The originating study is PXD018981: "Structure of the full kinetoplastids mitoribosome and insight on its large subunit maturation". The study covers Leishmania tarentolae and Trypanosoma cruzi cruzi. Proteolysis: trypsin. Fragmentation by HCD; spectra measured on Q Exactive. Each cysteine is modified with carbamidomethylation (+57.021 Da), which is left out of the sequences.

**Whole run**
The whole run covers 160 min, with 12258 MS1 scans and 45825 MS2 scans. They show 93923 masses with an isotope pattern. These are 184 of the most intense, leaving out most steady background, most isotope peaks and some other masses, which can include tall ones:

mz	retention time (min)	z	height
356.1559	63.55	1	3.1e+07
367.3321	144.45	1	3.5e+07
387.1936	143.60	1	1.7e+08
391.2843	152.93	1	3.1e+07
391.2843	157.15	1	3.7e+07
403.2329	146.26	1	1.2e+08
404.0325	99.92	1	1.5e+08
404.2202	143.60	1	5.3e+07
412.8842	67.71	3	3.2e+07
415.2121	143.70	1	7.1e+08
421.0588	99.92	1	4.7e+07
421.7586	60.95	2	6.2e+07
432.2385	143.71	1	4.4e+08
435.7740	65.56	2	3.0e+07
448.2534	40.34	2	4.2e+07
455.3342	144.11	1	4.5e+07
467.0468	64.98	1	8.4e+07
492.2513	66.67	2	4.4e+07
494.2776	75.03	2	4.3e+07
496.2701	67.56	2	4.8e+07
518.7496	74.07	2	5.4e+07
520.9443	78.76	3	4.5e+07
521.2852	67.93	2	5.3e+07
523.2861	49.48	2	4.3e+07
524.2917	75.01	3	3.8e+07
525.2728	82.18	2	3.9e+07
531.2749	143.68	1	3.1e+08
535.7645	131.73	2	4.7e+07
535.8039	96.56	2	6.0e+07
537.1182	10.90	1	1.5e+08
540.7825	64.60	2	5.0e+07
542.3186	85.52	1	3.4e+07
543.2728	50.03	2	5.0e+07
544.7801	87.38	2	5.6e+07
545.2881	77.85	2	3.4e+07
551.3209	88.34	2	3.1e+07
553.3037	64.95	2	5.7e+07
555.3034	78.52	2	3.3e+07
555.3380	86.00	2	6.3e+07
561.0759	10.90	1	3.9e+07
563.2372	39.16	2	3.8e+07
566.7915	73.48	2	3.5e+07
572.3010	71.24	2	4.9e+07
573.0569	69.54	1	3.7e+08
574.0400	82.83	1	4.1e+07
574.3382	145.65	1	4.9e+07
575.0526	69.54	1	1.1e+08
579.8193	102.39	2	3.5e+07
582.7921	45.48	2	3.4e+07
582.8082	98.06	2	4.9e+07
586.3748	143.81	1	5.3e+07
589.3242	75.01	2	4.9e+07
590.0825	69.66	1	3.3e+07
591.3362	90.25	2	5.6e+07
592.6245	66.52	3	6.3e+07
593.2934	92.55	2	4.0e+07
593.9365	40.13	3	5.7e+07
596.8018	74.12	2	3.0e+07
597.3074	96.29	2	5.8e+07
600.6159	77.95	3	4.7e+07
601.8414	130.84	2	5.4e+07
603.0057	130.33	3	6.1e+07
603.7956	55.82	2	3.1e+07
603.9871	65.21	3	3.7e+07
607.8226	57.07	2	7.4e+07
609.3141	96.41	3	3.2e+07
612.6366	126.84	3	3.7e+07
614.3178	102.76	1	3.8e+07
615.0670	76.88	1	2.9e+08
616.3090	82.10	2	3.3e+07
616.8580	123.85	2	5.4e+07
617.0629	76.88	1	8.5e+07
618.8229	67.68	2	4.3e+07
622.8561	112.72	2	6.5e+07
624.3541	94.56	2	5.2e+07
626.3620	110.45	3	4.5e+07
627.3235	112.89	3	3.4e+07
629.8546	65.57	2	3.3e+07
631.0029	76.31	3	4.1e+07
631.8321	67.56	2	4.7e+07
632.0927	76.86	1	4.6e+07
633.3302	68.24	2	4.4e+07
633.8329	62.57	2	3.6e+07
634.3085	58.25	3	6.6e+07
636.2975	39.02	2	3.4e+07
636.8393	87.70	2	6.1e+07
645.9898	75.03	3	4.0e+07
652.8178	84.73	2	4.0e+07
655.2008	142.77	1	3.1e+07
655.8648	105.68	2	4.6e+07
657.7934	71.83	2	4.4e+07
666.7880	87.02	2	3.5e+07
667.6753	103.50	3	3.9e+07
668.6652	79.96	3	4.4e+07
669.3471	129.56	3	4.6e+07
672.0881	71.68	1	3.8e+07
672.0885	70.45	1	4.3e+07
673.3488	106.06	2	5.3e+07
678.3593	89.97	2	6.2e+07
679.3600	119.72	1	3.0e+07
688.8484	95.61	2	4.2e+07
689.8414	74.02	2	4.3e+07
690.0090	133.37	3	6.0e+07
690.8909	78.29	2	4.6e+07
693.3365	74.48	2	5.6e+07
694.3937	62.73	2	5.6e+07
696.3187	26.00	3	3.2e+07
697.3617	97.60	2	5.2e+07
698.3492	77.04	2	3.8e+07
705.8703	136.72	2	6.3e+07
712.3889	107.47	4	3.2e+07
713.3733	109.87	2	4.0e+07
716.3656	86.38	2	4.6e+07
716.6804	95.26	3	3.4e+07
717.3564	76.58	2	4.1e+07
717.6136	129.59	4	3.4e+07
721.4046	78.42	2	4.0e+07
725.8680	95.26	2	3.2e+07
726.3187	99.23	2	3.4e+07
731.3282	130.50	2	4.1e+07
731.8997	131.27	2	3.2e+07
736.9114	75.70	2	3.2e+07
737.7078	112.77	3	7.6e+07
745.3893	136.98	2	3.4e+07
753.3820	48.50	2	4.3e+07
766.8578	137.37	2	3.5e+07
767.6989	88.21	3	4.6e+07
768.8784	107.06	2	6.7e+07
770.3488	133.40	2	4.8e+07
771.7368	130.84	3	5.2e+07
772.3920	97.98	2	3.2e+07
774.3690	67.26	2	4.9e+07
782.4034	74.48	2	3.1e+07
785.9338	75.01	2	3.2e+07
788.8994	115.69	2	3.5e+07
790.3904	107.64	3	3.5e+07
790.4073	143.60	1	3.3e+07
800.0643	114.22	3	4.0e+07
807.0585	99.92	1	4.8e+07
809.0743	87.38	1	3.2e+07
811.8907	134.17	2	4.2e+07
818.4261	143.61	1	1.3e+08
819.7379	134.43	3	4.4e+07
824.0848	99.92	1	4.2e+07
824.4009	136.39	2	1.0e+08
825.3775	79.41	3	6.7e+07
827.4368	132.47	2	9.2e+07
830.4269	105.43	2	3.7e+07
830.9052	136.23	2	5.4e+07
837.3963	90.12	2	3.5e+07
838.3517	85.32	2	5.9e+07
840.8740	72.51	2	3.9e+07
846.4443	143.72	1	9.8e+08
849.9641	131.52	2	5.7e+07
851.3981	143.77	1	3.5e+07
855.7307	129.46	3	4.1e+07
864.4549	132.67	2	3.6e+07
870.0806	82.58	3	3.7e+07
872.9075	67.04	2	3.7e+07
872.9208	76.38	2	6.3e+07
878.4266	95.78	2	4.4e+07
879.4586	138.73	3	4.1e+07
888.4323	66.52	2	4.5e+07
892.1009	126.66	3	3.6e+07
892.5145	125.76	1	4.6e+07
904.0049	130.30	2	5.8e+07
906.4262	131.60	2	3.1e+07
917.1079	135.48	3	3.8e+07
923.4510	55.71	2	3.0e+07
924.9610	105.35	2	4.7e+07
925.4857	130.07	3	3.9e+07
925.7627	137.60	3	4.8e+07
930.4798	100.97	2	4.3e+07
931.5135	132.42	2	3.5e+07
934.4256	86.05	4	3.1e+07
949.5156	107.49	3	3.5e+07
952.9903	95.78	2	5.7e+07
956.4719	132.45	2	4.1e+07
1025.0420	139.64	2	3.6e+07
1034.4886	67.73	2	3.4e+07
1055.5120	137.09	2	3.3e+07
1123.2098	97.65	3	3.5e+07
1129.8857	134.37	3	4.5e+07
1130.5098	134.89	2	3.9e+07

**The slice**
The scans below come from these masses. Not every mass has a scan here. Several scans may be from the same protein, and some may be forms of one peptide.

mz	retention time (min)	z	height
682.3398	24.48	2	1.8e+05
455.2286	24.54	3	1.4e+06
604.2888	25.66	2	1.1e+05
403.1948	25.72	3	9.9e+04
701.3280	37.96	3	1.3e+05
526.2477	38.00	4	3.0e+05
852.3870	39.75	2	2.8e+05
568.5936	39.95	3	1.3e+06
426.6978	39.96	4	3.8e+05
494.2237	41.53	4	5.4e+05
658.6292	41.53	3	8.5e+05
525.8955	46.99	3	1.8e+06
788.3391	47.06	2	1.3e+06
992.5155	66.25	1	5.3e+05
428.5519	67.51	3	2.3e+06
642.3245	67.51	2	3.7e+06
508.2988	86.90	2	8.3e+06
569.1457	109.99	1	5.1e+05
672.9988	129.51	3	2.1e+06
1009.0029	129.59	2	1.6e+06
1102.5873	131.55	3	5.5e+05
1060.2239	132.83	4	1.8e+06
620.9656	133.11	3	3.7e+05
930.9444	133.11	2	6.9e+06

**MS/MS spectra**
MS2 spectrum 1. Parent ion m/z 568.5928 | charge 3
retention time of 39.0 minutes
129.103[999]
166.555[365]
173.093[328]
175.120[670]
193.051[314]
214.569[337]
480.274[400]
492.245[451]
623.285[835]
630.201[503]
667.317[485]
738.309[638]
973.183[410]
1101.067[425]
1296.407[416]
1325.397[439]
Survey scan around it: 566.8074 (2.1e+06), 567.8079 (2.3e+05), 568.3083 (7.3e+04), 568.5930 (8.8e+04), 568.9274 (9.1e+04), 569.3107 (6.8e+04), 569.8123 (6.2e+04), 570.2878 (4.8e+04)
Ion assignments: y1 +R (175.120), y4 +TSE (492.245), y5 +M (623.285), y6 +D (738.309), b6 (667.317)
Peptide matches:
1. KASHNEVAEDMTSER: 0.90
Protein: Fungal lipase-type domain-containing protein (LtaPh_3521900, A0A640KYU5)

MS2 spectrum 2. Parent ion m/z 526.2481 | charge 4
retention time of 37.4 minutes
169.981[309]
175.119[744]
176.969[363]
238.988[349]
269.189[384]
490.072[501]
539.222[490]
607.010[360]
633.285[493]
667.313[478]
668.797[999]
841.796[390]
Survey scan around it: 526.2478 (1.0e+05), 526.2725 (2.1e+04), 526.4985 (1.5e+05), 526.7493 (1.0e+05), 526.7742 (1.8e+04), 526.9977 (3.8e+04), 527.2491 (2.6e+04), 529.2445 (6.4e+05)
Ion assignments: y1 +R (175.119), y10²⁺ (633.285), y11²⁺ +A (668.797), b6 (667.313)
Peptide matches:
1. KASHNEVAEDMTSERQNR: 0.60
2. none of these: 0.40
Protein: Fungal lipase-type domain-containing protein (LtaPh_3521900, A0A640KYU5), if the peptide is right

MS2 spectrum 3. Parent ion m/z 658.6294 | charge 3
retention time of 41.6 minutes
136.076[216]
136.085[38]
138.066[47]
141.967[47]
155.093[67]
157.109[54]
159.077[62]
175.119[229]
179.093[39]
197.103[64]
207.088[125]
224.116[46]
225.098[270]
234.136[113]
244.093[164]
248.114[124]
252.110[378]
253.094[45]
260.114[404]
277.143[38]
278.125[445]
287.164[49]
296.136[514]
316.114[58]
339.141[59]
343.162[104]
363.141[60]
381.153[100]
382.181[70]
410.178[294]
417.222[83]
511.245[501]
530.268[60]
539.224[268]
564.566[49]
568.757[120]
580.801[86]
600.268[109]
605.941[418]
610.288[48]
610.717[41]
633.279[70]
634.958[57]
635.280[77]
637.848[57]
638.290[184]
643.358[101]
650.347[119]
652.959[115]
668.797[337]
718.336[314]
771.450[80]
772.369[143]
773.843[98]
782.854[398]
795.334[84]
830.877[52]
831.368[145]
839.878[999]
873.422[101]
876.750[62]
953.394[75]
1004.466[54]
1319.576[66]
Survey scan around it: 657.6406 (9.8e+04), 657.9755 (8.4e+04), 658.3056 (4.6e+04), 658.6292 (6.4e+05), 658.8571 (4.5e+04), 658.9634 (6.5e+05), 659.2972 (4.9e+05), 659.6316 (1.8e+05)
Ion assignments: y1 +R (175.119), y3 +QN (417.222), y4²⁺ +R (287.164), y8²⁺ (511.245), y9²⁺ +D (568.757), y10²⁺ +E (633.279), y11²⁺ +A (668.797), y12²⁺ +V (718.336), y13²⁺ +E (782.854), y14²⁺ +N (839.878), y15³⁺ +H (605.941), b2 +AS (159.077), b3 +H (296.136), b4 +N (410.178), b5 +E (539.224), b6 +V (638.290), b9 +AED (953.394), y1-H2O (157.109), y6-NH3 (772.369), y7-NH3 (873.422), y8-NH3 (1004.466), y11-NH3 (1319.576), y13-H2O²⁺ (773.843), y14-H2O²⁺ (830.877), y14-NH3²⁺ (831.368), b3-H2O (278.125), a4 (382.181), prec-NH3³⁺ (652.959), internal-SH-CO (197.103), internal-SH-H2O (207.088), internal-HN-CO (224.116), internal-SH (225.098), internal-NE (244.093), internal-HN (252.110), internal-AED (316.114), internal-SHN (339.141), internal-NEV (343.162), internal-HNE-H2O (363.141), internal-HNE (381.153)
Peptide matches:
1. ASHNEVAEDMTSERQNR: 0.99
Protein: Fungal lipase-type domain-containing protein (LtaPh_3521900, A0A640KYU5)

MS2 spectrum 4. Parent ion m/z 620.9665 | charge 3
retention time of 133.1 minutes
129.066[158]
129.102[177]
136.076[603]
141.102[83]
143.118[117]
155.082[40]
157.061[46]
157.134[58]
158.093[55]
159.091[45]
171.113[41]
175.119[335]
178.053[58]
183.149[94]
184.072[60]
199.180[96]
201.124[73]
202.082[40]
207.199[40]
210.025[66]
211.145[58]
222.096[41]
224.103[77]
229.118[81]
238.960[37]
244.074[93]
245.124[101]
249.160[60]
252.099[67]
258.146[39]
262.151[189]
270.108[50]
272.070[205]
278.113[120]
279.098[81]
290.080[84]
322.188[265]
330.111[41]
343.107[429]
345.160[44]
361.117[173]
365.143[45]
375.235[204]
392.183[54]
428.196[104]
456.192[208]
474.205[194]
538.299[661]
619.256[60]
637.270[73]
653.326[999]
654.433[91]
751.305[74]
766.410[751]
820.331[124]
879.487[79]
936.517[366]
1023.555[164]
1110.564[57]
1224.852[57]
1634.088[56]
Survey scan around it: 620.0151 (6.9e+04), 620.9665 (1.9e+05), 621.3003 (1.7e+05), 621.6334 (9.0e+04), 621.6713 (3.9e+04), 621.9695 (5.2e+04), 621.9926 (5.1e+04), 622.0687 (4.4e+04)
Ion assignments: y1 +R (175.119), y2 +S (262.151), y3 +I (375.235), y4 +Y (538.299), y5 +D (653.326), y6 +L (766.410), y7 +L (879.487), y8 +G (936.517), y9 +S (1023.555), b2 +EC (290.080), b3 +A (361.117), b4 +L (474.205), b5 +Y (637.270), b6 +N (751.305), y1-NH3 (158.093), y2-NH3 (245.124), b2-H2O (272.070), b3-H2O (343.107), b4-H2O (456.192), b5-H2O (619.256), b7-H2O (820.331), internal-GL-CO (143.118), internal-GL (171.113), internal-NS-H2O (184.072), internal-IS (201.124), internal-NS (202.082), internal-LD (229.118), internal-SGL (258.146), internal-YN (278.113), internal-DY (279.098), internal-CAL (345.160), internal-YNS (365.143), internal-LDY (392.183), Imm-Y (136.076)
Peptide matches:
1. ECALYNSSGLLDYISR: 0.99
Protein: Fungal lipase-type domain-containing protein (LtaPh_3521900, A0A640KYU5)

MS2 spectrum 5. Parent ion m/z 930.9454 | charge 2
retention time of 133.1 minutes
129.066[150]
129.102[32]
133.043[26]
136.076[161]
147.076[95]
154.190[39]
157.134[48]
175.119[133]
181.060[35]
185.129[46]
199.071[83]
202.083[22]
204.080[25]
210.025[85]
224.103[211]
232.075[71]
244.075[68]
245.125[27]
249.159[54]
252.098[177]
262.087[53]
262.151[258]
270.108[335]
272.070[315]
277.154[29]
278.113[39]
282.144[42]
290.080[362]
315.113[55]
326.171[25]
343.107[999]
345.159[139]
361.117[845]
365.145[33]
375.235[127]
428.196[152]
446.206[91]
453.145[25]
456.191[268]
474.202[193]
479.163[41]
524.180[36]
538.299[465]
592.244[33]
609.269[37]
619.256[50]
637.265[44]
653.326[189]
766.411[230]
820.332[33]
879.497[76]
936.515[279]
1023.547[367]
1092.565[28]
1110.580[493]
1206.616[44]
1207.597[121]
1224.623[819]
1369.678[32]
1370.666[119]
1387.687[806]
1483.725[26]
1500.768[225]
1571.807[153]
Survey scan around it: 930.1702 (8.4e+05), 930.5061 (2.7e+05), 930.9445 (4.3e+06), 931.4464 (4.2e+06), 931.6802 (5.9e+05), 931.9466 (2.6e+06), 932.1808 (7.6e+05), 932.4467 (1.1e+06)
The same neutral mass as scan 4, at another charge and at about the same time. Shared peaks include scan 4's y2, y3, y4, y5, y6, y7, y8 and y9.
Ion assignments: y1 +R (175.119), y2 +S (262.151), y3 +I (375.235), y4 +Y (538.299), y5 +D (653.326), y6 +L (766.411), y7 +L (879.497), y8 +G (936.515), y9 +S (1023.547), y10 +S (1110.580), y11 +N (1224.623), y12 +Y (1387.687), y13 +L (1500.768), y14 +A (1571.807), b2 +EC (290.080), b3 +A (361.117), b4 +L (474.202), b5 +Y (637.265), y2-NH3 (245.125), y10-H2O (1092.565), y11-H2O (1206.616), y11-NH3 (1207.597), y12-H2O (1369.678), y12-NH3 (1370.666), b2-H2O (272.070), b3-H2O (343.107), b4-H2O (456.191), b5-H2O (619.256), b7-H2O (820.332), a2 (262.087), a4 (446.206), a5 (609.269), internal-AL-CO (157.134), internal-AL (185.129), internal-NS (202.083), internal-CA-CO (204.080), internal-CA (232.075), internal-LY-CO (249.159), internal-LY (277.154), internal-YN (278.113), internal-CAL (345.159), internal-YNS (365.145), Imm-C(cam) (133.043), Imm-Y (136.076)
Peptide matches:
1. ECALYNSSGLLDYISR: 0.99
Protein: Fungal lipase-type domain-containing protein (LtaPh_3521900, A0A640KYU5)

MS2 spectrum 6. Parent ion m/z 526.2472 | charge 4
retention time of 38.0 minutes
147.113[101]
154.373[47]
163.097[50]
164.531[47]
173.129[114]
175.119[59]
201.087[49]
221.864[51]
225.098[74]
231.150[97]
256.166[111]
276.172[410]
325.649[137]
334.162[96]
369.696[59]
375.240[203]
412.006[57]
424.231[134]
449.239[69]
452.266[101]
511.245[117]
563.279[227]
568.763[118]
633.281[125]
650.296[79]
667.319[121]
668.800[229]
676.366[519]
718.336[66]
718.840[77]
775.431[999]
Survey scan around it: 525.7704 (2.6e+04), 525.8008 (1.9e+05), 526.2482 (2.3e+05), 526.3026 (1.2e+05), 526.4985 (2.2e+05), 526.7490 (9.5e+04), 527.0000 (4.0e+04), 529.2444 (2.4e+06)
Against scan 3, this peptide measures about 128.09 Da heavier. Shared peaks include scan 3's y1, y8²⁺, y9²⁺, y10²⁺, y11²⁺ and y12²⁺. Shifted by that mass: that scan's b3 to 424.231 (b4 here), b5 to 667.319 (b6 here).
Ion assignments: y1 +R (175.119), y8²⁺ (511.245), y9²⁺ +D (568.763), y10²⁺ +E (633.281), y11²⁺ +A (668.800), y12²⁺ +V (718.336), b4 (424.231), b6 +NE (667.319), b6²⁺ (334.162), b6-NH3 (650.296), b6-NH3²⁺ (325.649), y12²⁺ M+1 (718.840)
Peptide matches:
1. KASHNEVAEDMTSERQNR: 0.90
Protein: Fungal lipase-type domain-containing protein (LtaPh_3521900, A0A640KYU5)
Probable second peptide in the scan: FKVLNSSGAK, 2+, precursor 525.80. Ions: y1 (147.113), b2 (276.172), b3 (375.240), y5 (449.239), y6 (563.279), y7 (676.366), y8 (775.431)

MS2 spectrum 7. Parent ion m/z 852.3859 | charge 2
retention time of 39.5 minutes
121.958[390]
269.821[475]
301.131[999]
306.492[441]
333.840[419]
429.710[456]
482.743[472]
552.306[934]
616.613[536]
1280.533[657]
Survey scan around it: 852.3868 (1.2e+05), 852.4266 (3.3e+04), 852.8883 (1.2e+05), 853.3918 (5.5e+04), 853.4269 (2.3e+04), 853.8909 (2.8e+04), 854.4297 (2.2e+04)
Ion assignments: y11 (1280.533)
Peptide matches:
1. KASHNEVAEDMTSER: 0.60
2. none of these: 0.40
Protein: Fungal lipase-type domain-containing protein (LtaPh_3521900, A0A640KYU5), if the peptide is right

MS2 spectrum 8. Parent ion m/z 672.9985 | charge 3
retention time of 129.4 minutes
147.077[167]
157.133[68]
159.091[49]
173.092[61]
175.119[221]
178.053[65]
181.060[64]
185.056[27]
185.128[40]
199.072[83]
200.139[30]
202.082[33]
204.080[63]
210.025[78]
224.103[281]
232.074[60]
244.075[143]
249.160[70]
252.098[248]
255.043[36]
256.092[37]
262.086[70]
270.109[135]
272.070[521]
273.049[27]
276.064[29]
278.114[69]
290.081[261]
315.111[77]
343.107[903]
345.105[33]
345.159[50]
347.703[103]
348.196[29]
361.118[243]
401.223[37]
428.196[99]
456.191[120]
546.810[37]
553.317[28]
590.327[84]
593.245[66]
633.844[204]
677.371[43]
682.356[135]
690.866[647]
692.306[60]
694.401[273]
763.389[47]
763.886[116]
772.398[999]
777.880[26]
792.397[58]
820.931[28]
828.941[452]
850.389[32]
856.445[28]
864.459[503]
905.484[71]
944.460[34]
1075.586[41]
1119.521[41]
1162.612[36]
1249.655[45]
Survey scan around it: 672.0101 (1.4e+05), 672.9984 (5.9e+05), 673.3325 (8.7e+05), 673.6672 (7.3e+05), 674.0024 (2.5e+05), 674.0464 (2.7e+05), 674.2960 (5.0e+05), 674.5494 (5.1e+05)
Compared with scan 4, this peptide measures about 156.10 Da heavier. Shared peaks include scan 4's b2, b3 and y1. Shifted by that mass: that scan's y4 to 694.401 (y5 here).
Ion assignments: y1 +R (175.119), y5 (694.401), y5²⁺ (347.703), y9²⁺ (546.810), y10²⁺ +S (590.327), y11²⁺ +S (633.844), y12²⁺ +N (690.866), y13²⁺ +Y (772.398), y14²⁺ +L (828.941), y15²⁺ +A (864.459), b2 +EC (290.081), b3 +A (361.118), y3-NH3 (401.223), y5-NH3 (677.371), y6-NH3 (792.397), y7-NH3 (905.484), y9-NH3 (1075.586), y10-NH3 (1162.612), y11-NH3 (1249.655), y12-NH3²⁺ (682.356), y13-H2O²⁺ (763.389), y13-NH3²⁺ (763.886), b2-H2O (272.070), b3-H2O (343.107), b4-H2O (456.191), a2 (262.086), internal-AL-CO (157.133), internal-AL (185.128), internal-NS (202.082), internal-CA-CO (204.080), internal-CA (232.074), internal-YN (278.114), internal-CAL (345.159)
Peptide matches:
1. ECALYNSSGLLDYISRR: 0.99
Protein: Fungal lipase-type domain-containing protein (LtaPh_3521900, A0A640KYU5)

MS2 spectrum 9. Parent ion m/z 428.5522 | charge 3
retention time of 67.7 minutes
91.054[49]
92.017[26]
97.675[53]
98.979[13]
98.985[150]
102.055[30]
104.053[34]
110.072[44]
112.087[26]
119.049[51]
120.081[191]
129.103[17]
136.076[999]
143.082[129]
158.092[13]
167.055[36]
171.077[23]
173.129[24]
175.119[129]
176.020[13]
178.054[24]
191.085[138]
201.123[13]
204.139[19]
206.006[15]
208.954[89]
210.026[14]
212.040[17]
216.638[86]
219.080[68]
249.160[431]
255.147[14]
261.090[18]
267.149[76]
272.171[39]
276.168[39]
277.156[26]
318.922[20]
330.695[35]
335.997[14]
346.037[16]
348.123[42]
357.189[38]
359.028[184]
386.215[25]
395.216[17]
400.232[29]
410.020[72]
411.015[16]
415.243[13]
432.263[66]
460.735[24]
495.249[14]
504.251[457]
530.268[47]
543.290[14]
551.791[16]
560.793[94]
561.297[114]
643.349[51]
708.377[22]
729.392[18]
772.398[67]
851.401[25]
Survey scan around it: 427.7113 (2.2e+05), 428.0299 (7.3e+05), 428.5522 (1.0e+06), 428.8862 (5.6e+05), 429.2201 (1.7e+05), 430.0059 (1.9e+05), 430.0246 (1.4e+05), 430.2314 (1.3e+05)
Ion assignments: y1 +R (175.119), y2 +T (276.168), y3 +R (432.263), y3²⁺ (216.638), y5²⁺ +ID (330.695), y6²⁺ +E (395.216), y7²⁺ +M (460.735), y8²⁺ +S (504.251), y9²⁺ +I (560.793), b2 +YI (277.156), y1-NH3 (158.092), y3-NH3 (415.243), y4-NH3 (530.268), y5-NH3 (643.349), y6-NH3 (772.398), y8-H2O²⁺ (495.249), y9-H2O²⁺ (551.791), a2 (249.160), internal-IS-CO (173.129), internal-SM-CO (191.085), internal-IS (201.123), internal-SM (219.080), internal-ME (261.090), internal-SME (348.123), Imm-E (102.055), Imm-M (104.053), Imm-R-NH3 (112.087), Imm-Y (136.076), y9²⁺ M+1 (561.297)
Peptide matches:
1. YISMEIDRTR: 0.99
Protein: Fungal lipase-type domain-containing protein (LtaPh_3521900, A0A640KYU5)

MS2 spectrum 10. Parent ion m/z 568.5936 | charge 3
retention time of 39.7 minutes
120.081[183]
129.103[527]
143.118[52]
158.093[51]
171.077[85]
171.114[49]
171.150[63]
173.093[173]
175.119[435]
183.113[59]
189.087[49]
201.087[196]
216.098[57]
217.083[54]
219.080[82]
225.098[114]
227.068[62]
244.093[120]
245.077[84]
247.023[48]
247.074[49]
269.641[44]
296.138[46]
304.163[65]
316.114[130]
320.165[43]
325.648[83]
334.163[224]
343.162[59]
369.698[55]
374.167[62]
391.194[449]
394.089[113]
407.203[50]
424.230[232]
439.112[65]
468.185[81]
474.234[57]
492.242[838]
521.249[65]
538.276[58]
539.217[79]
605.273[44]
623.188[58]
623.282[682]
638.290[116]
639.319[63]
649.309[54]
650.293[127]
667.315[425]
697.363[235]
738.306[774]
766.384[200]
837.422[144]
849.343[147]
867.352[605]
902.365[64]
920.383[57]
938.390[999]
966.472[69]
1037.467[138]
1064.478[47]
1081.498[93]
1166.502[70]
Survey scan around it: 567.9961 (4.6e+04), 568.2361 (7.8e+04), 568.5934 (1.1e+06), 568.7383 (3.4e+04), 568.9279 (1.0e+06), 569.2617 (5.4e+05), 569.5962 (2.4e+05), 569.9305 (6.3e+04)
The same precursor as scan 1. Recurring here: scan 1's b6, y1, y4, y5 and y6.
Ion assignments: y1 +R (175.119), y2 +E (304.163), y3 +S (391.194), y4 +T (492.242), y5 +M (623.282), y6 +D (738.306), y7 +E (867.352), y8 +A (938.390), y9 +V (1037.467), y10 +E (1166.502), b4 (424.230), b5 +N (538.276), b5²⁺ (269.641), b6 +E (667.315), b6²⁺ (334.163), b7 +V (766.384), b8 +A (837.422), b9 +E (966.472), b10 +D (1081.498), y1-NH3 (158.093), y3-NH3 (374.167), y4-H2O (474.234), y5-H2O (605.273), y7-H2O (849.343), y8-H2O (920.383), b2-NH3 (183.113), b4-NH3 (407.203), b5-NH3 (521.249), b6-H2O (649.309), b6-NH3 (650.293), b6-NH3²⁺ (325.648), a6 (639.319), internal-VA-CO (143.118), internal-TS-H2O (171.077), internal-VA (171.114), internal-AE-CO (173.093), internal-TS (189.087), internal-AE (201.087), internal-NE-CO (216.098), internal-SE (217.083), internal-DM-CO (219.080), internal-SH (225.098), internal-ED-H2O (227.068), internal-NE (244.093), internal-ED (245.077), internal-DM (247.074), internal-ASH (296.138), internal-AED (316.114), internal-NEV (343.162), internal-SHNE (468.185)
Peptide matches:
1. KASHNEVAEDMTSER: 0.99
Protein: Fungal lipase-type domain-containing protein (LtaPh_3521900, A0A640KYU5)

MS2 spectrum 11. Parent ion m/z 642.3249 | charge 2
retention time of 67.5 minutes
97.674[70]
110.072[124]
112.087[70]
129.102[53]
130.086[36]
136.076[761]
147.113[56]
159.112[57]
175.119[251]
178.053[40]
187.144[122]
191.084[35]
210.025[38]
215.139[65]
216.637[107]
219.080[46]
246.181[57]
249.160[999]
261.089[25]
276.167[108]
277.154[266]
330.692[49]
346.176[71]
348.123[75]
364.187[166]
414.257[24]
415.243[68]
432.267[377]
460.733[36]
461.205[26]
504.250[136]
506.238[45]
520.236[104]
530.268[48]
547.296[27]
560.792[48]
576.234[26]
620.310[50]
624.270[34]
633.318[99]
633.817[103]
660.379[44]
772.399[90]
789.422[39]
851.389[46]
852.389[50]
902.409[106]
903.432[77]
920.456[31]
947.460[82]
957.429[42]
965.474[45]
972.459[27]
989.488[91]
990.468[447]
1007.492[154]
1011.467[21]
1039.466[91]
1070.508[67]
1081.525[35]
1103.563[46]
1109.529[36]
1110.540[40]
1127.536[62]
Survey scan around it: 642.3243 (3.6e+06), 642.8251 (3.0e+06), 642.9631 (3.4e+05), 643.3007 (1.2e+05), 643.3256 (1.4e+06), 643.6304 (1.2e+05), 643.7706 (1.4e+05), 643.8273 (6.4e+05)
The same neutral mass as scan 9, in a different charge state and at about the same time. The peaks in common include scan 9's b2, y1, y2, y3, y5²⁺, y7²⁺, y8²⁺ and y9²⁺.
Ion assignments: y1 +R (175.119), y2 +T (276.167), y3 +R (432.267), y4 +D (547.296), y5 +I (660.379), y5²⁺ (330.692), y6 +E (789.422), y7 +M (920.456), y7²⁺ (460.733), y8 +S (1007.492), y8²⁺ (504.250), y9²⁺ +I (560.792), b2 +YI (277.154), b3 +S (364.187), b5 +ME (624.270), b9 (1109.529), y3-H2O (414.257), y3-NH3 (415.243), y4-NH3 (530.268), y6-NH3 (772.399), y7-NH3 (903.432), y8-H2O (989.488), b3-H2O (346.176), b8-H2O (990.468), a2 (249.160), prec-H2O²⁺ (633.318), prec-NH3²⁺ (633.817), internal-SM-CO (191.084), internal-SM (219.080), internal-ME (261.089), internal-SME (348.123), internal-ISME (461.205), Imm-R-NH3 (112.087), Imm-Y (136.076), b9 M+1 (1110.540)
Peptide matches:
1. YISMEIDRTR: 0.99
Protein: Fungal lipase-type domain-containing protein (LtaPh_3521900, A0A640KYU5)

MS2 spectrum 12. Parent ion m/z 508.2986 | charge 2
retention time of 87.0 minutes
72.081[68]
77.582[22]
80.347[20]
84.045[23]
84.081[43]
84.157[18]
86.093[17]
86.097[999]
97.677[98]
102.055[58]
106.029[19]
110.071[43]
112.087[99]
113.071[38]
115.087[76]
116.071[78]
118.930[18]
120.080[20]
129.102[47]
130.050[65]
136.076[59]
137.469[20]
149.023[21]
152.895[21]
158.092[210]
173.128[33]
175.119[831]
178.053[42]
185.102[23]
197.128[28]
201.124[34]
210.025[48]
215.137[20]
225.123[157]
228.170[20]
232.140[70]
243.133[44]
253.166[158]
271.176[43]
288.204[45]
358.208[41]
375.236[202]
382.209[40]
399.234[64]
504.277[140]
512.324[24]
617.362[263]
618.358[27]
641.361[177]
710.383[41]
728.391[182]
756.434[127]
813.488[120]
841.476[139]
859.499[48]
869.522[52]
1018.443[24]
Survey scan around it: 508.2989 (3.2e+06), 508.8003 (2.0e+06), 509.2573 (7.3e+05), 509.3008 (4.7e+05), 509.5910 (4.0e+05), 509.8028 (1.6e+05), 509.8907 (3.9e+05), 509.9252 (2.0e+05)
Ion assignments: y1 +R (175.119), y2 +I (288.204), y3 +S (375.236), y4 +E (504.277), y5 +L (617.362), b1 +[+42.0106]-S (130.050), b2 +L (243.133), b3 +R (399.234), b4 +L (512.324), b5 +E (641.361), b6 +S (728.391), b7 +I (841.476), y1-NH3 (158.092), y2-NH3 (271.176), y3-NH3 (358.208), y6-NH3 (756.434), y7-NH3 (869.522), b2-H2O (225.123), b3-NH3 (382.209), b6-H2O (710.383), a1 (102.055), a2 (215.137), a7 (813.488), internal-SI-CO (173.128), internal-SI (201.124), Imm-E-H2O (84.045), Imm-L/I (86.097), Imm-R-NH3 (112.087)
Peptide matches:
1. [+42.0106]-SLRLESIR: 0.99
Protein: Fungal lipase-type domain-containing protein (LtaPh_3521900, A0A640KYU5)

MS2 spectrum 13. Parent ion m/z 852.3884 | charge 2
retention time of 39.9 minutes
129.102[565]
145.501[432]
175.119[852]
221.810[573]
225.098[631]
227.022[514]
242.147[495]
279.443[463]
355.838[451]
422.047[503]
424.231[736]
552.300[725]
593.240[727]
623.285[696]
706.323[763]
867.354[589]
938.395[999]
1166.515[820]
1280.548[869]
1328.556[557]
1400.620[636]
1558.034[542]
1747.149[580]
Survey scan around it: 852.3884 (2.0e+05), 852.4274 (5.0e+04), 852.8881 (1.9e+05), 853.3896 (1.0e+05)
Same neutral mass as scan 10, in a different charge state and at about the same time. Recurring here: that scan's b4, y1, y5, y7, y8 and y10.
Ion assignments: y1 +R (175.119), y5 (623.285), y7 +ED (867.354), y8 +A (938.395), y10 +EV (1166.515), y11 +N (1280.548), b4 (424.231), b13 (1400.620), internal-SH (225.098)
Peptide matches:
1. KASHNEVAEDMTSER: 0.99
Protein: Fungal lipase-type domain-containing protein (LtaPh_3521900, A0A640KYU5)

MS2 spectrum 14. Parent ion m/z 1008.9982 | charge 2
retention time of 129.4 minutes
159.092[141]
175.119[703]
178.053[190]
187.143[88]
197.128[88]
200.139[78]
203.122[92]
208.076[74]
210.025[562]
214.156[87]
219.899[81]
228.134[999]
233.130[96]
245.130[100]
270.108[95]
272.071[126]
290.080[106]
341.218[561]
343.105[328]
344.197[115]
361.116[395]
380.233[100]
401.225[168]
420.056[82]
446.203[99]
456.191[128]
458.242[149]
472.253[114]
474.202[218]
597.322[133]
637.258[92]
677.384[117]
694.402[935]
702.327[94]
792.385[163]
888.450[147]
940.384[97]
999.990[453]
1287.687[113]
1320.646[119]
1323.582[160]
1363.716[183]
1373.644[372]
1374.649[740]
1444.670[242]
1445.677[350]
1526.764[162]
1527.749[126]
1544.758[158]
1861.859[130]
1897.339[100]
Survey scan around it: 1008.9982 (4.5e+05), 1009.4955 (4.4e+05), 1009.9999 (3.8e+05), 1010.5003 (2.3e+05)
Same neutral mass as scan 8, at another charge and at about the same time. Shared peaks include scan 8's b2, b3, y1 and y5.
Ion assignments: y1 +R (175.119), y5 (694.402), b2 +EC (290.080), b3 +A (361.116), b4 +L (474.202), b5 +Y (637.258), b12 (1323.582), y3-NH3 (401.225), y5-NH3 (677.384), y6-NH3 (792.385), y12-NH3 (1363.716), y13-NH3 (1526.764), b2-H2O (272.071), b3-H2O (343.105), b4-H2O (456.191), a4 (446.203), prec-H2O²⁺ (999.990)
Peptide matches:
1. ECALYNSSGLLDYISRR: 0.90
Protein: Fungal lipase-type domain-containing protein (LtaPh_3521900, A0A640KYU5)
Probable second peptide in the scan: LNIMVAPCVEYQYVSTK, 2+, precursor 1008.00. Ions: b2 (228.134), b3 (341.218), y5 (597.322), y11 (1373.644), y12 (1444.670)

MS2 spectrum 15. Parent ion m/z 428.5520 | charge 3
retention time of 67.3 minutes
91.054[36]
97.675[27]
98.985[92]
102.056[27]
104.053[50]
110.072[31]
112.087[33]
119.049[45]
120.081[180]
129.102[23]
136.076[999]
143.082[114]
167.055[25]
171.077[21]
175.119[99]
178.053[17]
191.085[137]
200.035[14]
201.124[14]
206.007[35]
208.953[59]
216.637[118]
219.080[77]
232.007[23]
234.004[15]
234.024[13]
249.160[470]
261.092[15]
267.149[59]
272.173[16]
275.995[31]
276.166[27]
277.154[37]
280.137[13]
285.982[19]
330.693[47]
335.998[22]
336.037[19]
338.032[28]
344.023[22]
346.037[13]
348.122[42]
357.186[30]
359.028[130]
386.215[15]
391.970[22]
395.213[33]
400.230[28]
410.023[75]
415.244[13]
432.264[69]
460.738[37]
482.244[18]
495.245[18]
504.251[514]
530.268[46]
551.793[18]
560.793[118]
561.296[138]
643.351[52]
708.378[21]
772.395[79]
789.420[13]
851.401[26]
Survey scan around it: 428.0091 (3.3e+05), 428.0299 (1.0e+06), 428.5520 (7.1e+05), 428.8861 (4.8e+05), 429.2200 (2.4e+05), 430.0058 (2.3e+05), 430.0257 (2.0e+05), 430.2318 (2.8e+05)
The same precursor as scan 9 and at about the same time. Recurring here: scan 9's y2, y3, y3²⁺, y5²⁺, y6²⁺, y7²⁺, y8²⁺ and y9²⁺.
Ion assignments: y1 +R (175.119), y2 +T (276.166), y3 +R (432.264), y3²⁺ (216.637), y5²⁺ +ID (330.693), y6 +E (789.420), y6²⁺ (395.213), y7²⁺ +M (460.738), y8²⁺ +S (504.251), y9²⁺ +I (560.793), b2 +YI (277.154), y3-NH3 (415.244), y4-NH3 (530.268), y5-NH3 (643.351), y6-NH3 (772.395), y8-H2O²⁺ (495.245), a2 (249.160), internal-SM-CO (191.085), internal-IS (201.124), internal-SM (219.080), internal-ME (261.092), internal-SME (348.122), Imm-E (102.056), Imm-M (104.053), Imm-R-NH3 (112.087), Imm-Y (136.076), y9²⁺ M+1 (561.296)
Peptide matches:
1. YISMEIDRTR: 0.99
Protein: Fungal lipase-type domain-containing protein (LtaPh_3521900, A0A640KYU5)

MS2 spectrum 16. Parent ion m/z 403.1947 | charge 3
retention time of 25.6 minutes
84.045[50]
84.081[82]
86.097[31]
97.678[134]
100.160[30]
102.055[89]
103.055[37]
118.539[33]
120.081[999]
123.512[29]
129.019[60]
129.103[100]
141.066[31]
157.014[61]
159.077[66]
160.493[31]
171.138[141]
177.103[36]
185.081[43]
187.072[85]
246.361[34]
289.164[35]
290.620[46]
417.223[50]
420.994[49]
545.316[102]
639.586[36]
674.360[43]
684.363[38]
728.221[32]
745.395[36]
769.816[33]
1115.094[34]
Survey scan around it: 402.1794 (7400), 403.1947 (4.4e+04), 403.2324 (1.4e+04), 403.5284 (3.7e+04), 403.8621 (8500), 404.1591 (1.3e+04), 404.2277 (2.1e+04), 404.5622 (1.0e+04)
Ion assignments: y2 +NR (289.164), y3 +Q (417.223), y4 +K (545.316), y5 +E (674.360), y6 +A (745.395), a2 (177.103), internal-GE-CO (159.077), internal-GE (187.072), Imm-E-H2O (84.045), Imm-K-NH3 (84.081), Imm-E (102.055), Imm-F (120.081)
Peptide matches:
1. FGEEAEKQNR: 0.99
Protein: Fungal lipase-type domain-containing protein (LtaPh_3521900, A0A640KYU5)

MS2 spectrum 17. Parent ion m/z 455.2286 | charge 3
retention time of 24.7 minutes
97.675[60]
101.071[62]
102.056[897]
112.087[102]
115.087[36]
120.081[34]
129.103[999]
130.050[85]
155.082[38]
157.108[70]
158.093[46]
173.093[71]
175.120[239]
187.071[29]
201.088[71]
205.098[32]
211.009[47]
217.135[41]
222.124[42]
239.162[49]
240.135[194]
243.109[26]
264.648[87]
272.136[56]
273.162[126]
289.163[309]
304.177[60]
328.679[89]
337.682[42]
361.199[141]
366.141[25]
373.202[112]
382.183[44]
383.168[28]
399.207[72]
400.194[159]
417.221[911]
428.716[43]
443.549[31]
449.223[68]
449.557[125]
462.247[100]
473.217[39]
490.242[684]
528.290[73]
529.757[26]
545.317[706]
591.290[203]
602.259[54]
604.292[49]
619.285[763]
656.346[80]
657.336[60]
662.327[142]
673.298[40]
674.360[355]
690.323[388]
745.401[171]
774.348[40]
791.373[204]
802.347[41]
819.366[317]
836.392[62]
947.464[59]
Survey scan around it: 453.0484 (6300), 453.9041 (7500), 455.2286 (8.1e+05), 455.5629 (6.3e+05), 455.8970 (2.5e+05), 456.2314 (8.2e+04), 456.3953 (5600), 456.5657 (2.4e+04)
Relative to scan 16, the neutral mass is about 156.10 Da heavier. Shared peaks include that scan's y2, y3, y4, y5 and y6.
Ion assignments: y1 +R (175.120), y2 +N (289.163), y3 +Q (417.221), y4 +K (545.317), y4²⁺ (273.162), y5 +E (674.360), y5²⁺ (337.682), y6 +A (745.401), y6²⁺ (373.202), y10²⁺ (604.292), b2 +RF (304.177), b3 +G (361.199), b4 +E (490.242), b5 +E (619.285), b6 +A (690.323), b7 +E (819.366), b8 +K (947.464), y1-H2O (157.108), y1-NH3 (158.093), y2-NH3 (272.136), y3-NH3 (400.194), y4-NH3 (528.290), y4-NH3²⁺ (264.648), y5-H2O (656.346), y5-NH3 (657.336), y5-H2O²⁺ (328.679), y7-H2O²⁺ (428.716), b4-NH3 (473.217), b5-NH3 (602.259), b6-NH3 (673.298), a4 (462.247), a5 (591.290), a6 (662.327), a7 (791.373), prec-H2O³⁺ (449.223), prec-NH3³⁺ (449.557), internal-EA-CO (173.093), internal-GE (187.071), internal-EA (201.088), internal-FG (205.098), internal-QN (243.109), Imm-Q (101.071), Imm-E (102.056), Imm-R-NH3 (112.087), Imm-F (120.081)
Peptide matches:
1. RFGEEAEKQNR: 0.99
Protein: Fungal lipase-type domain-containing protein (LtaPh_3521900, A0A640KYU5)

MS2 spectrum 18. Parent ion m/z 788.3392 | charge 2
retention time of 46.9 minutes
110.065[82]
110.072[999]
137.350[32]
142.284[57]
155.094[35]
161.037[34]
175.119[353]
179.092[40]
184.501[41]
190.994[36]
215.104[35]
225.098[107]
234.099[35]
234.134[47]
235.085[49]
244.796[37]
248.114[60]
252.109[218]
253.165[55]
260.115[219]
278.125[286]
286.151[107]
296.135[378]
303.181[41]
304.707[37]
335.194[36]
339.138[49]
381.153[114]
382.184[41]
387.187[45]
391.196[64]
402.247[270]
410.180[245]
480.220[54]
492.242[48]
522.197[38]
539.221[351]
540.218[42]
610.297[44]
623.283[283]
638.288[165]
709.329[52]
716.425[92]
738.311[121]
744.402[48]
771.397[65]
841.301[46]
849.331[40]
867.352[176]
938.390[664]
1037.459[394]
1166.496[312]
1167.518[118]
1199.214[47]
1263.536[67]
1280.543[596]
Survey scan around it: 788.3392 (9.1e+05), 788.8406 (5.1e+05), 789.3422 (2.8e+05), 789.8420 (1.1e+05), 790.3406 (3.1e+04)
Against scan 1, the neutral mass is about 128.09 Da lighter. Recurring here: that scan's y1, y4, y5 and y6. Moved by the same mass: that scan's b6 to 539.221 (b5 here).
Ion assignments: y1 +R (175.119), y3 +SE (391.196), y4 +T (492.242), y5 +M (623.283), y6 +D (738.311), y7 +E (867.352), y8 +A (938.390), y9 +V (1037.459), y10 +E (1166.496), y11 +N (1280.543), b3 +ASH (296.135), b4 +N (410.180), b5 +E (539.221), b6 +V (638.288), b7 +A (709.329), y2-H2O (286.151), b3-H2O (278.125), b5-NH3 (522.197), a4 (382.184), a6 (610.297), internal-SH (225.098), internal-HN (252.109), internal-HNE (381.153), internal-HNEV (480.220), Imm-H (110.072)
Peptide matches:
1. ASHNEVAEDMTSER: 0.99
Protein: Fungal lipase-type domain-containing protein (LtaPh_3521900, A0A640KYU5)

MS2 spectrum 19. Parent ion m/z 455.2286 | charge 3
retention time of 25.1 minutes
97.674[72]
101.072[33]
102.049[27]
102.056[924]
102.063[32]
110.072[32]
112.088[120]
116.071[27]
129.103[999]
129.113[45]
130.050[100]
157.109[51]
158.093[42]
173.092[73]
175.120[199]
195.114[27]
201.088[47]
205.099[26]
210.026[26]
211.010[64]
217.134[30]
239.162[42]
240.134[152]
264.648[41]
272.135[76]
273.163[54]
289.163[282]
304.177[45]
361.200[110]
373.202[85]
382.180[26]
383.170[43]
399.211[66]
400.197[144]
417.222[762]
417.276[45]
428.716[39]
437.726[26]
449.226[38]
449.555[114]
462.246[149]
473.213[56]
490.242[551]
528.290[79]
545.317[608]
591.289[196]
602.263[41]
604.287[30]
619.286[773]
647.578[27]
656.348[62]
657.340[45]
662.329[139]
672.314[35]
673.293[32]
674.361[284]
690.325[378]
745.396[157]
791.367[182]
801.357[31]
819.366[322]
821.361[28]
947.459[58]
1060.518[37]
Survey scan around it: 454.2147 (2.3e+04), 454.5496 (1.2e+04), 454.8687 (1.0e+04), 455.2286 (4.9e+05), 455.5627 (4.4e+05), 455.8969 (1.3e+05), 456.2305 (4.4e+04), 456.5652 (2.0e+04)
The same precursor as scan 17 and at about the same time. The peaks in common include that scan's y2, y3, y4, y4²⁺, y5, y6, y6²⁺ and y10²⁺.
Ion assignments: y1 +R (175.120), y2 +N (289.163), y3 +Q (417.222), y4 +K (545.317), y4²⁺ (273.163), y5 +E (674.361), y6 +A (745.396), y6²⁺ (373.202), y7²⁺ +E (437.726), y10²⁺ +FGE (604.287), b2 +RF (304.177), b3 +G (361.200), b4 +E (490.242), b5 +E (619.286), b6 +A (690.325), b7 +E (819.366), b8 +K (947.459), y1-H2O (157.109), y1-NH3 (158.093), y2-NH3 (272.135), y3-H2O (399.211), y3-NH3 (400.197), y4-NH3 (528.290), y4-NH3²⁺ (264.648), y5-H2O (656.348), y5-NH3 (657.340), y7-H2O²⁺ (428.716), b4-NH3 (473.213), b5-NH3 (602.263), b6-H2O (672.314), b6-NH3 (673.293), b7-H2O (801.357), a1 (129.113), a4 (462.246), a5 (591.289), a6 (662.329), a7 (791.367), prec-H2O³⁺ (449.226), prec-NH3³⁺ (449.555), internal-EA-CO (173.092), internal-EA (201.088), internal-FG (205.099), Imm-Q (101.072), Imm-E (102.056), Imm-R-NH3 (112.088)
Peptide matches:
1. RFGEEAEKQNR: 0.99
Protein: Fungal lipase-type domain-containing protein (LtaPh_3521900, A0A640KYU5)

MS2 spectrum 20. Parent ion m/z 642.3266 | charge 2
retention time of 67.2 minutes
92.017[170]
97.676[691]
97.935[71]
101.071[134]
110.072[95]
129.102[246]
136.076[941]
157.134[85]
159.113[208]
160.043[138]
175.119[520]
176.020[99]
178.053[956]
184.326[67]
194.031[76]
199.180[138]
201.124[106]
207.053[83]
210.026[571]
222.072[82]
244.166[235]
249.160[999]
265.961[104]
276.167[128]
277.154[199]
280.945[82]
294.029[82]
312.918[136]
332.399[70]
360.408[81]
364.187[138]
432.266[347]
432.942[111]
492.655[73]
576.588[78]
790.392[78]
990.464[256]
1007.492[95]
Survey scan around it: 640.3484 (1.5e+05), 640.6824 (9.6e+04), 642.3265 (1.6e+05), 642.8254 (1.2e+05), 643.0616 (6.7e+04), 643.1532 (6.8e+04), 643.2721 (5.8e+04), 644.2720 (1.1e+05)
The same precursor as scan 11 and at about the same time. The peaks in common include scan 11's b2, b3, y1, y2, y3 and y8.
Ion assignments: y1 +R (175.119), y2 +T (276.167), y3 +R (432.266), y8 (1007.492), b2 +YI (277.154), b3 +S (364.187), b8-H2O (990.464), a2 (249.160), internal-IS (201.124), Imm-Y (136.076)
Peptide matches:
1. YISMEIDRTR: 0.98
Protein: Fungal lipase-type domain-containing protein (LtaPh_3521900, A0A640KYU5)

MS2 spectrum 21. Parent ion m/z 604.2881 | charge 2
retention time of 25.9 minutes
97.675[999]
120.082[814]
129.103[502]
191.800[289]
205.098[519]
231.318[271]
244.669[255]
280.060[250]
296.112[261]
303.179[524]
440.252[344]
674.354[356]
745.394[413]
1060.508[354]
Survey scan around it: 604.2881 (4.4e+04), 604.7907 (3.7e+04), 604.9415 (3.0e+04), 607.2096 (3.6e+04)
Against scan 17, this peptide measures about 156.10 Da lighter. Shared peaks include scan 17's y5 and y6. Shifted by that mass: that scan's b3 to 205.098 (b2 here).
Ion assignments: y5 (674.354), y6 +A (745.394), y9 +GEE (1060.508), b2 +FG (205.098), Imm-F (120.082)
Peptide matches:
1. FGEEAEKQNR: 0.90
Protein: Fungal lipase-type domain-containing protein (LtaPh_3521900, A0A640KYU5)

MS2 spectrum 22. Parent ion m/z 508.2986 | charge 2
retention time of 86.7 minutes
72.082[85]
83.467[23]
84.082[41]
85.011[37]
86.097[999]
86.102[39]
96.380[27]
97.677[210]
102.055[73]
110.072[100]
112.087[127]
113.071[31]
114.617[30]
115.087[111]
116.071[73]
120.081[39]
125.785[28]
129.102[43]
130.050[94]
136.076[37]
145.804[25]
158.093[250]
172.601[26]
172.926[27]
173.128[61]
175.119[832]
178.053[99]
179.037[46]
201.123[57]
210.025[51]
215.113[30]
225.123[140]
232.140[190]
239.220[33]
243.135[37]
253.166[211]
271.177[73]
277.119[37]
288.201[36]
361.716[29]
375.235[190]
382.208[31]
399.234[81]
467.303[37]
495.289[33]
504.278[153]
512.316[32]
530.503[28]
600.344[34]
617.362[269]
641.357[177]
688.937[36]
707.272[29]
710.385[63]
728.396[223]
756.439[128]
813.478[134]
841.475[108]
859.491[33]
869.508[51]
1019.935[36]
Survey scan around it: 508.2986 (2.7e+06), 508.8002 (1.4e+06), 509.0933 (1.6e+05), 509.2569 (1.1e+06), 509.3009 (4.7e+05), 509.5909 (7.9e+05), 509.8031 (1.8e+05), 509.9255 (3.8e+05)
Same precursor as scan 12 and at about the same time. The peaks in common include scan 12's b5, b6, b7, y1, y2, y3, y4 and y5.
Ion assignments: y1 +R (175.119), y2 +I (288.201), y3 +S (375.235), y4 +E (504.278), y5 +L (617.362), b1 +[+42.0106]-S (130.050), b2 +L (243.135), b3 +R (399.234), b4 +L (512.316), b5 +E (641.357), b6 +S (728.396), b7 +I (841.475), y1-NH3 (158.093), y2-NH3 (271.177), y5-NH3 (600.344), y6-NH3 (756.439), y7-NH3 (869.508), b2-H2O (225.123), b3-NH3 (382.208), b4-NH3 (495.289), b6-H2O (710.385), a1 (102.055), a7 (813.478), internal-SI-CO (173.128), internal-SI (201.123), Imm-L/I (86.097), Imm-R-NH3 (112.087)
Peptide matches:
1. [+42.0106]-SLRLESIR: 0.99
Protein: Fungal lipase-type domain-containing protein (LtaPh_3521900, A0A640KYU5)

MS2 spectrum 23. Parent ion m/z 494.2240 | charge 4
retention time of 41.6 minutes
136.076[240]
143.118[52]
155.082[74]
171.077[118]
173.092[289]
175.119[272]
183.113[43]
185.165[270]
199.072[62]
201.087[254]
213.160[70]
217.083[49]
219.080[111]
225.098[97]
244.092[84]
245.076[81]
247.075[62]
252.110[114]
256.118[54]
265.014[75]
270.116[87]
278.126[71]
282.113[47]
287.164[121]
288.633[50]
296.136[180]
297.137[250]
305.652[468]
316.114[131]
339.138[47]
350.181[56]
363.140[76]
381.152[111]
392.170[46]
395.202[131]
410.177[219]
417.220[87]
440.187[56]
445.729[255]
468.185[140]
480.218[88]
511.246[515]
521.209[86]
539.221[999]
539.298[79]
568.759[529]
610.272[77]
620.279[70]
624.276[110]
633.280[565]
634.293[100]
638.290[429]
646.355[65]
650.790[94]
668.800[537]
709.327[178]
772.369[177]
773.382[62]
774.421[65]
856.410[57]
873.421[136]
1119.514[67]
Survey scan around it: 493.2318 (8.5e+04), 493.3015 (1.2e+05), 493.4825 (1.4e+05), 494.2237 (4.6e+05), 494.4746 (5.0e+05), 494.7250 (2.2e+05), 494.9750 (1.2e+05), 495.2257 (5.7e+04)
The same neutral mass as scan 3, in a different charge state and at about the same time. The peaks in common include that scan's b6, y1, y3, y4²⁺, y8²⁺, y9²⁺, y10²⁺ and y11²⁺.
Ion assignments: y1 +R (175.119), y3 +QN (417.220), y4²⁺ +R (287.164), y6²⁺ +SE (395.202), y7²⁺ +T (445.729), y8²⁺ +M (511.246), y9²⁺ +D (568.759), y10²⁺ +E (633.280), y11²⁺ +A (668.800), b3 +ASH (296.136), b4 +N (410.177), b5 +E (539.221), b5²⁺ (270.116), b6 +V (638.290), b7 +A (709.327), y6-NH3 (772.369), y7-NH3 (873.421), y10-H2O²⁺ (624.276), b3-H2O (278.126), b4-H2O (392.170), b5-H2O (521.209), b6-H2O (620.279), internal-AE-CO (173.092), internal-SE-H2O (199.072), internal-AE (201.087), internal-SE (217.083), internal-DM-CO (219.080), internal-SH (225.098), internal-NE (244.092), internal-ED (245.076), internal-DM (247.075), internal-HN (252.110), internal-AED (316.114), internal-HNE-H2O (363.140), internal-HNE (381.152), internal-SHNE (468.185), internal-HNEV (480.218)
Peptide matches:
1. ASHNEVAEDMTSERQNR: 0.99
Protein: Fungal lipase-type domain-containing protein (LtaPh_3521900, A0A640KYU5)

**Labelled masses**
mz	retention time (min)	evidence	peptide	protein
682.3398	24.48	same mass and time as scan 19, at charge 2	RFGEEAEKQNR	Fungal lipase-type domain-containing protein (A0A640KYU5)
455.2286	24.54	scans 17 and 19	RFGEEAEKQNR	Fungal lipase-type domain-containing protein (A0A640KYU5)
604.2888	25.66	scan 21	FGEEAEKQNR	Fungal lipase-type domain-containing protein (A0A640KYU5)
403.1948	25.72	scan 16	FGEEAEKQNR	Fungal lipase-type domain-containing protein (A0A640KYU5)
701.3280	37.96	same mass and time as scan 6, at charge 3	KASHNEVAEDMTSERQNR	Fungal lipase-type domain-containing protein (A0A640KYU5)
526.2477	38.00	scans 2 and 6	KASHNEVAEDMTSERQNR	Fungal lipase-type domain-containing protein (A0A640KYU5)
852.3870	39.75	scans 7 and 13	KASHNEVAEDMTSER	Fungal lipase-type domain-containing protein (A0A640KYU5)
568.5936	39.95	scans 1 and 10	KASHNEVAEDMTSER	Fungal lipase-type domain-containing protein (A0A640KYU5)
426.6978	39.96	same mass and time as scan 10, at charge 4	KASHNEVAEDMTSER	Fungal lipase-type domain-containing protein (A0A640KYU5)
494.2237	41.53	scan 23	ASHNEVAEDMTSERQNR	Fungal lipase-type domain-containing protein (A0A640KYU5)
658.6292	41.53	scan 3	ASHNEVAEDMTSERQNR	Fungal lipase-type domain-containing protein (A0A640KYU5)
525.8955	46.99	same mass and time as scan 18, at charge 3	ASHNEVAEDMTSER	Fungal lipase-type domain-containing protein (A0A640KYU5)
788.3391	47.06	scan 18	ASHNEVAEDMTSER	Fungal lipase-type domain-containing protein (A0A640KYU5)
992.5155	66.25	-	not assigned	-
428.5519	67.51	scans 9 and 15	YISMEIDRTR	Fungal lipase-type domain-containing protein (A0A640KYU5)
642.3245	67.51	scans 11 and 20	YISMEIDRTR	Fungal lipase-type domain-containing protein (A0A640KYU5)
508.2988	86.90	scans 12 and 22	[+42.0106]-SLRLESIR	Fungal lipase-type domain-containing protein (A0A640KYU5)
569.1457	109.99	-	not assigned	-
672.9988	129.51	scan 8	ECALYNSSGLLDYISRR	Fungal lipase-type domain-containing protein (A0A640KYU5)
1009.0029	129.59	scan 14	ECALYNSSGLLDYISRR	Fungal lipase-type domain-containing protein (A0A640KYU5)
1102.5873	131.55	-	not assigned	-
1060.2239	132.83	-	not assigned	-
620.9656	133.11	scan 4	ECALYNSSGLLDYISR	Fungal lipase-type domain-containing protein (A0A640KYU5)
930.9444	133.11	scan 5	ECALYNSSGLLDYISR	Fungal lipase-type domain-containing protein (A0A640KYU5)

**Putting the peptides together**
- Scans 1, 3, 4, 5, 6, 8, 9, 10, 11, 12, 13, 14, 15, 16, 17, 18, 19, 20, 21, 22 and 23: 10 peptides of Fungal lipase-type domain-containing protein (LtaPh_3521900, A0A640KYU5). These scans cover residues 2-9, 24-50, 90-99 and 148-165 of its 546 residues. Scans 2 and 7 may belong here too.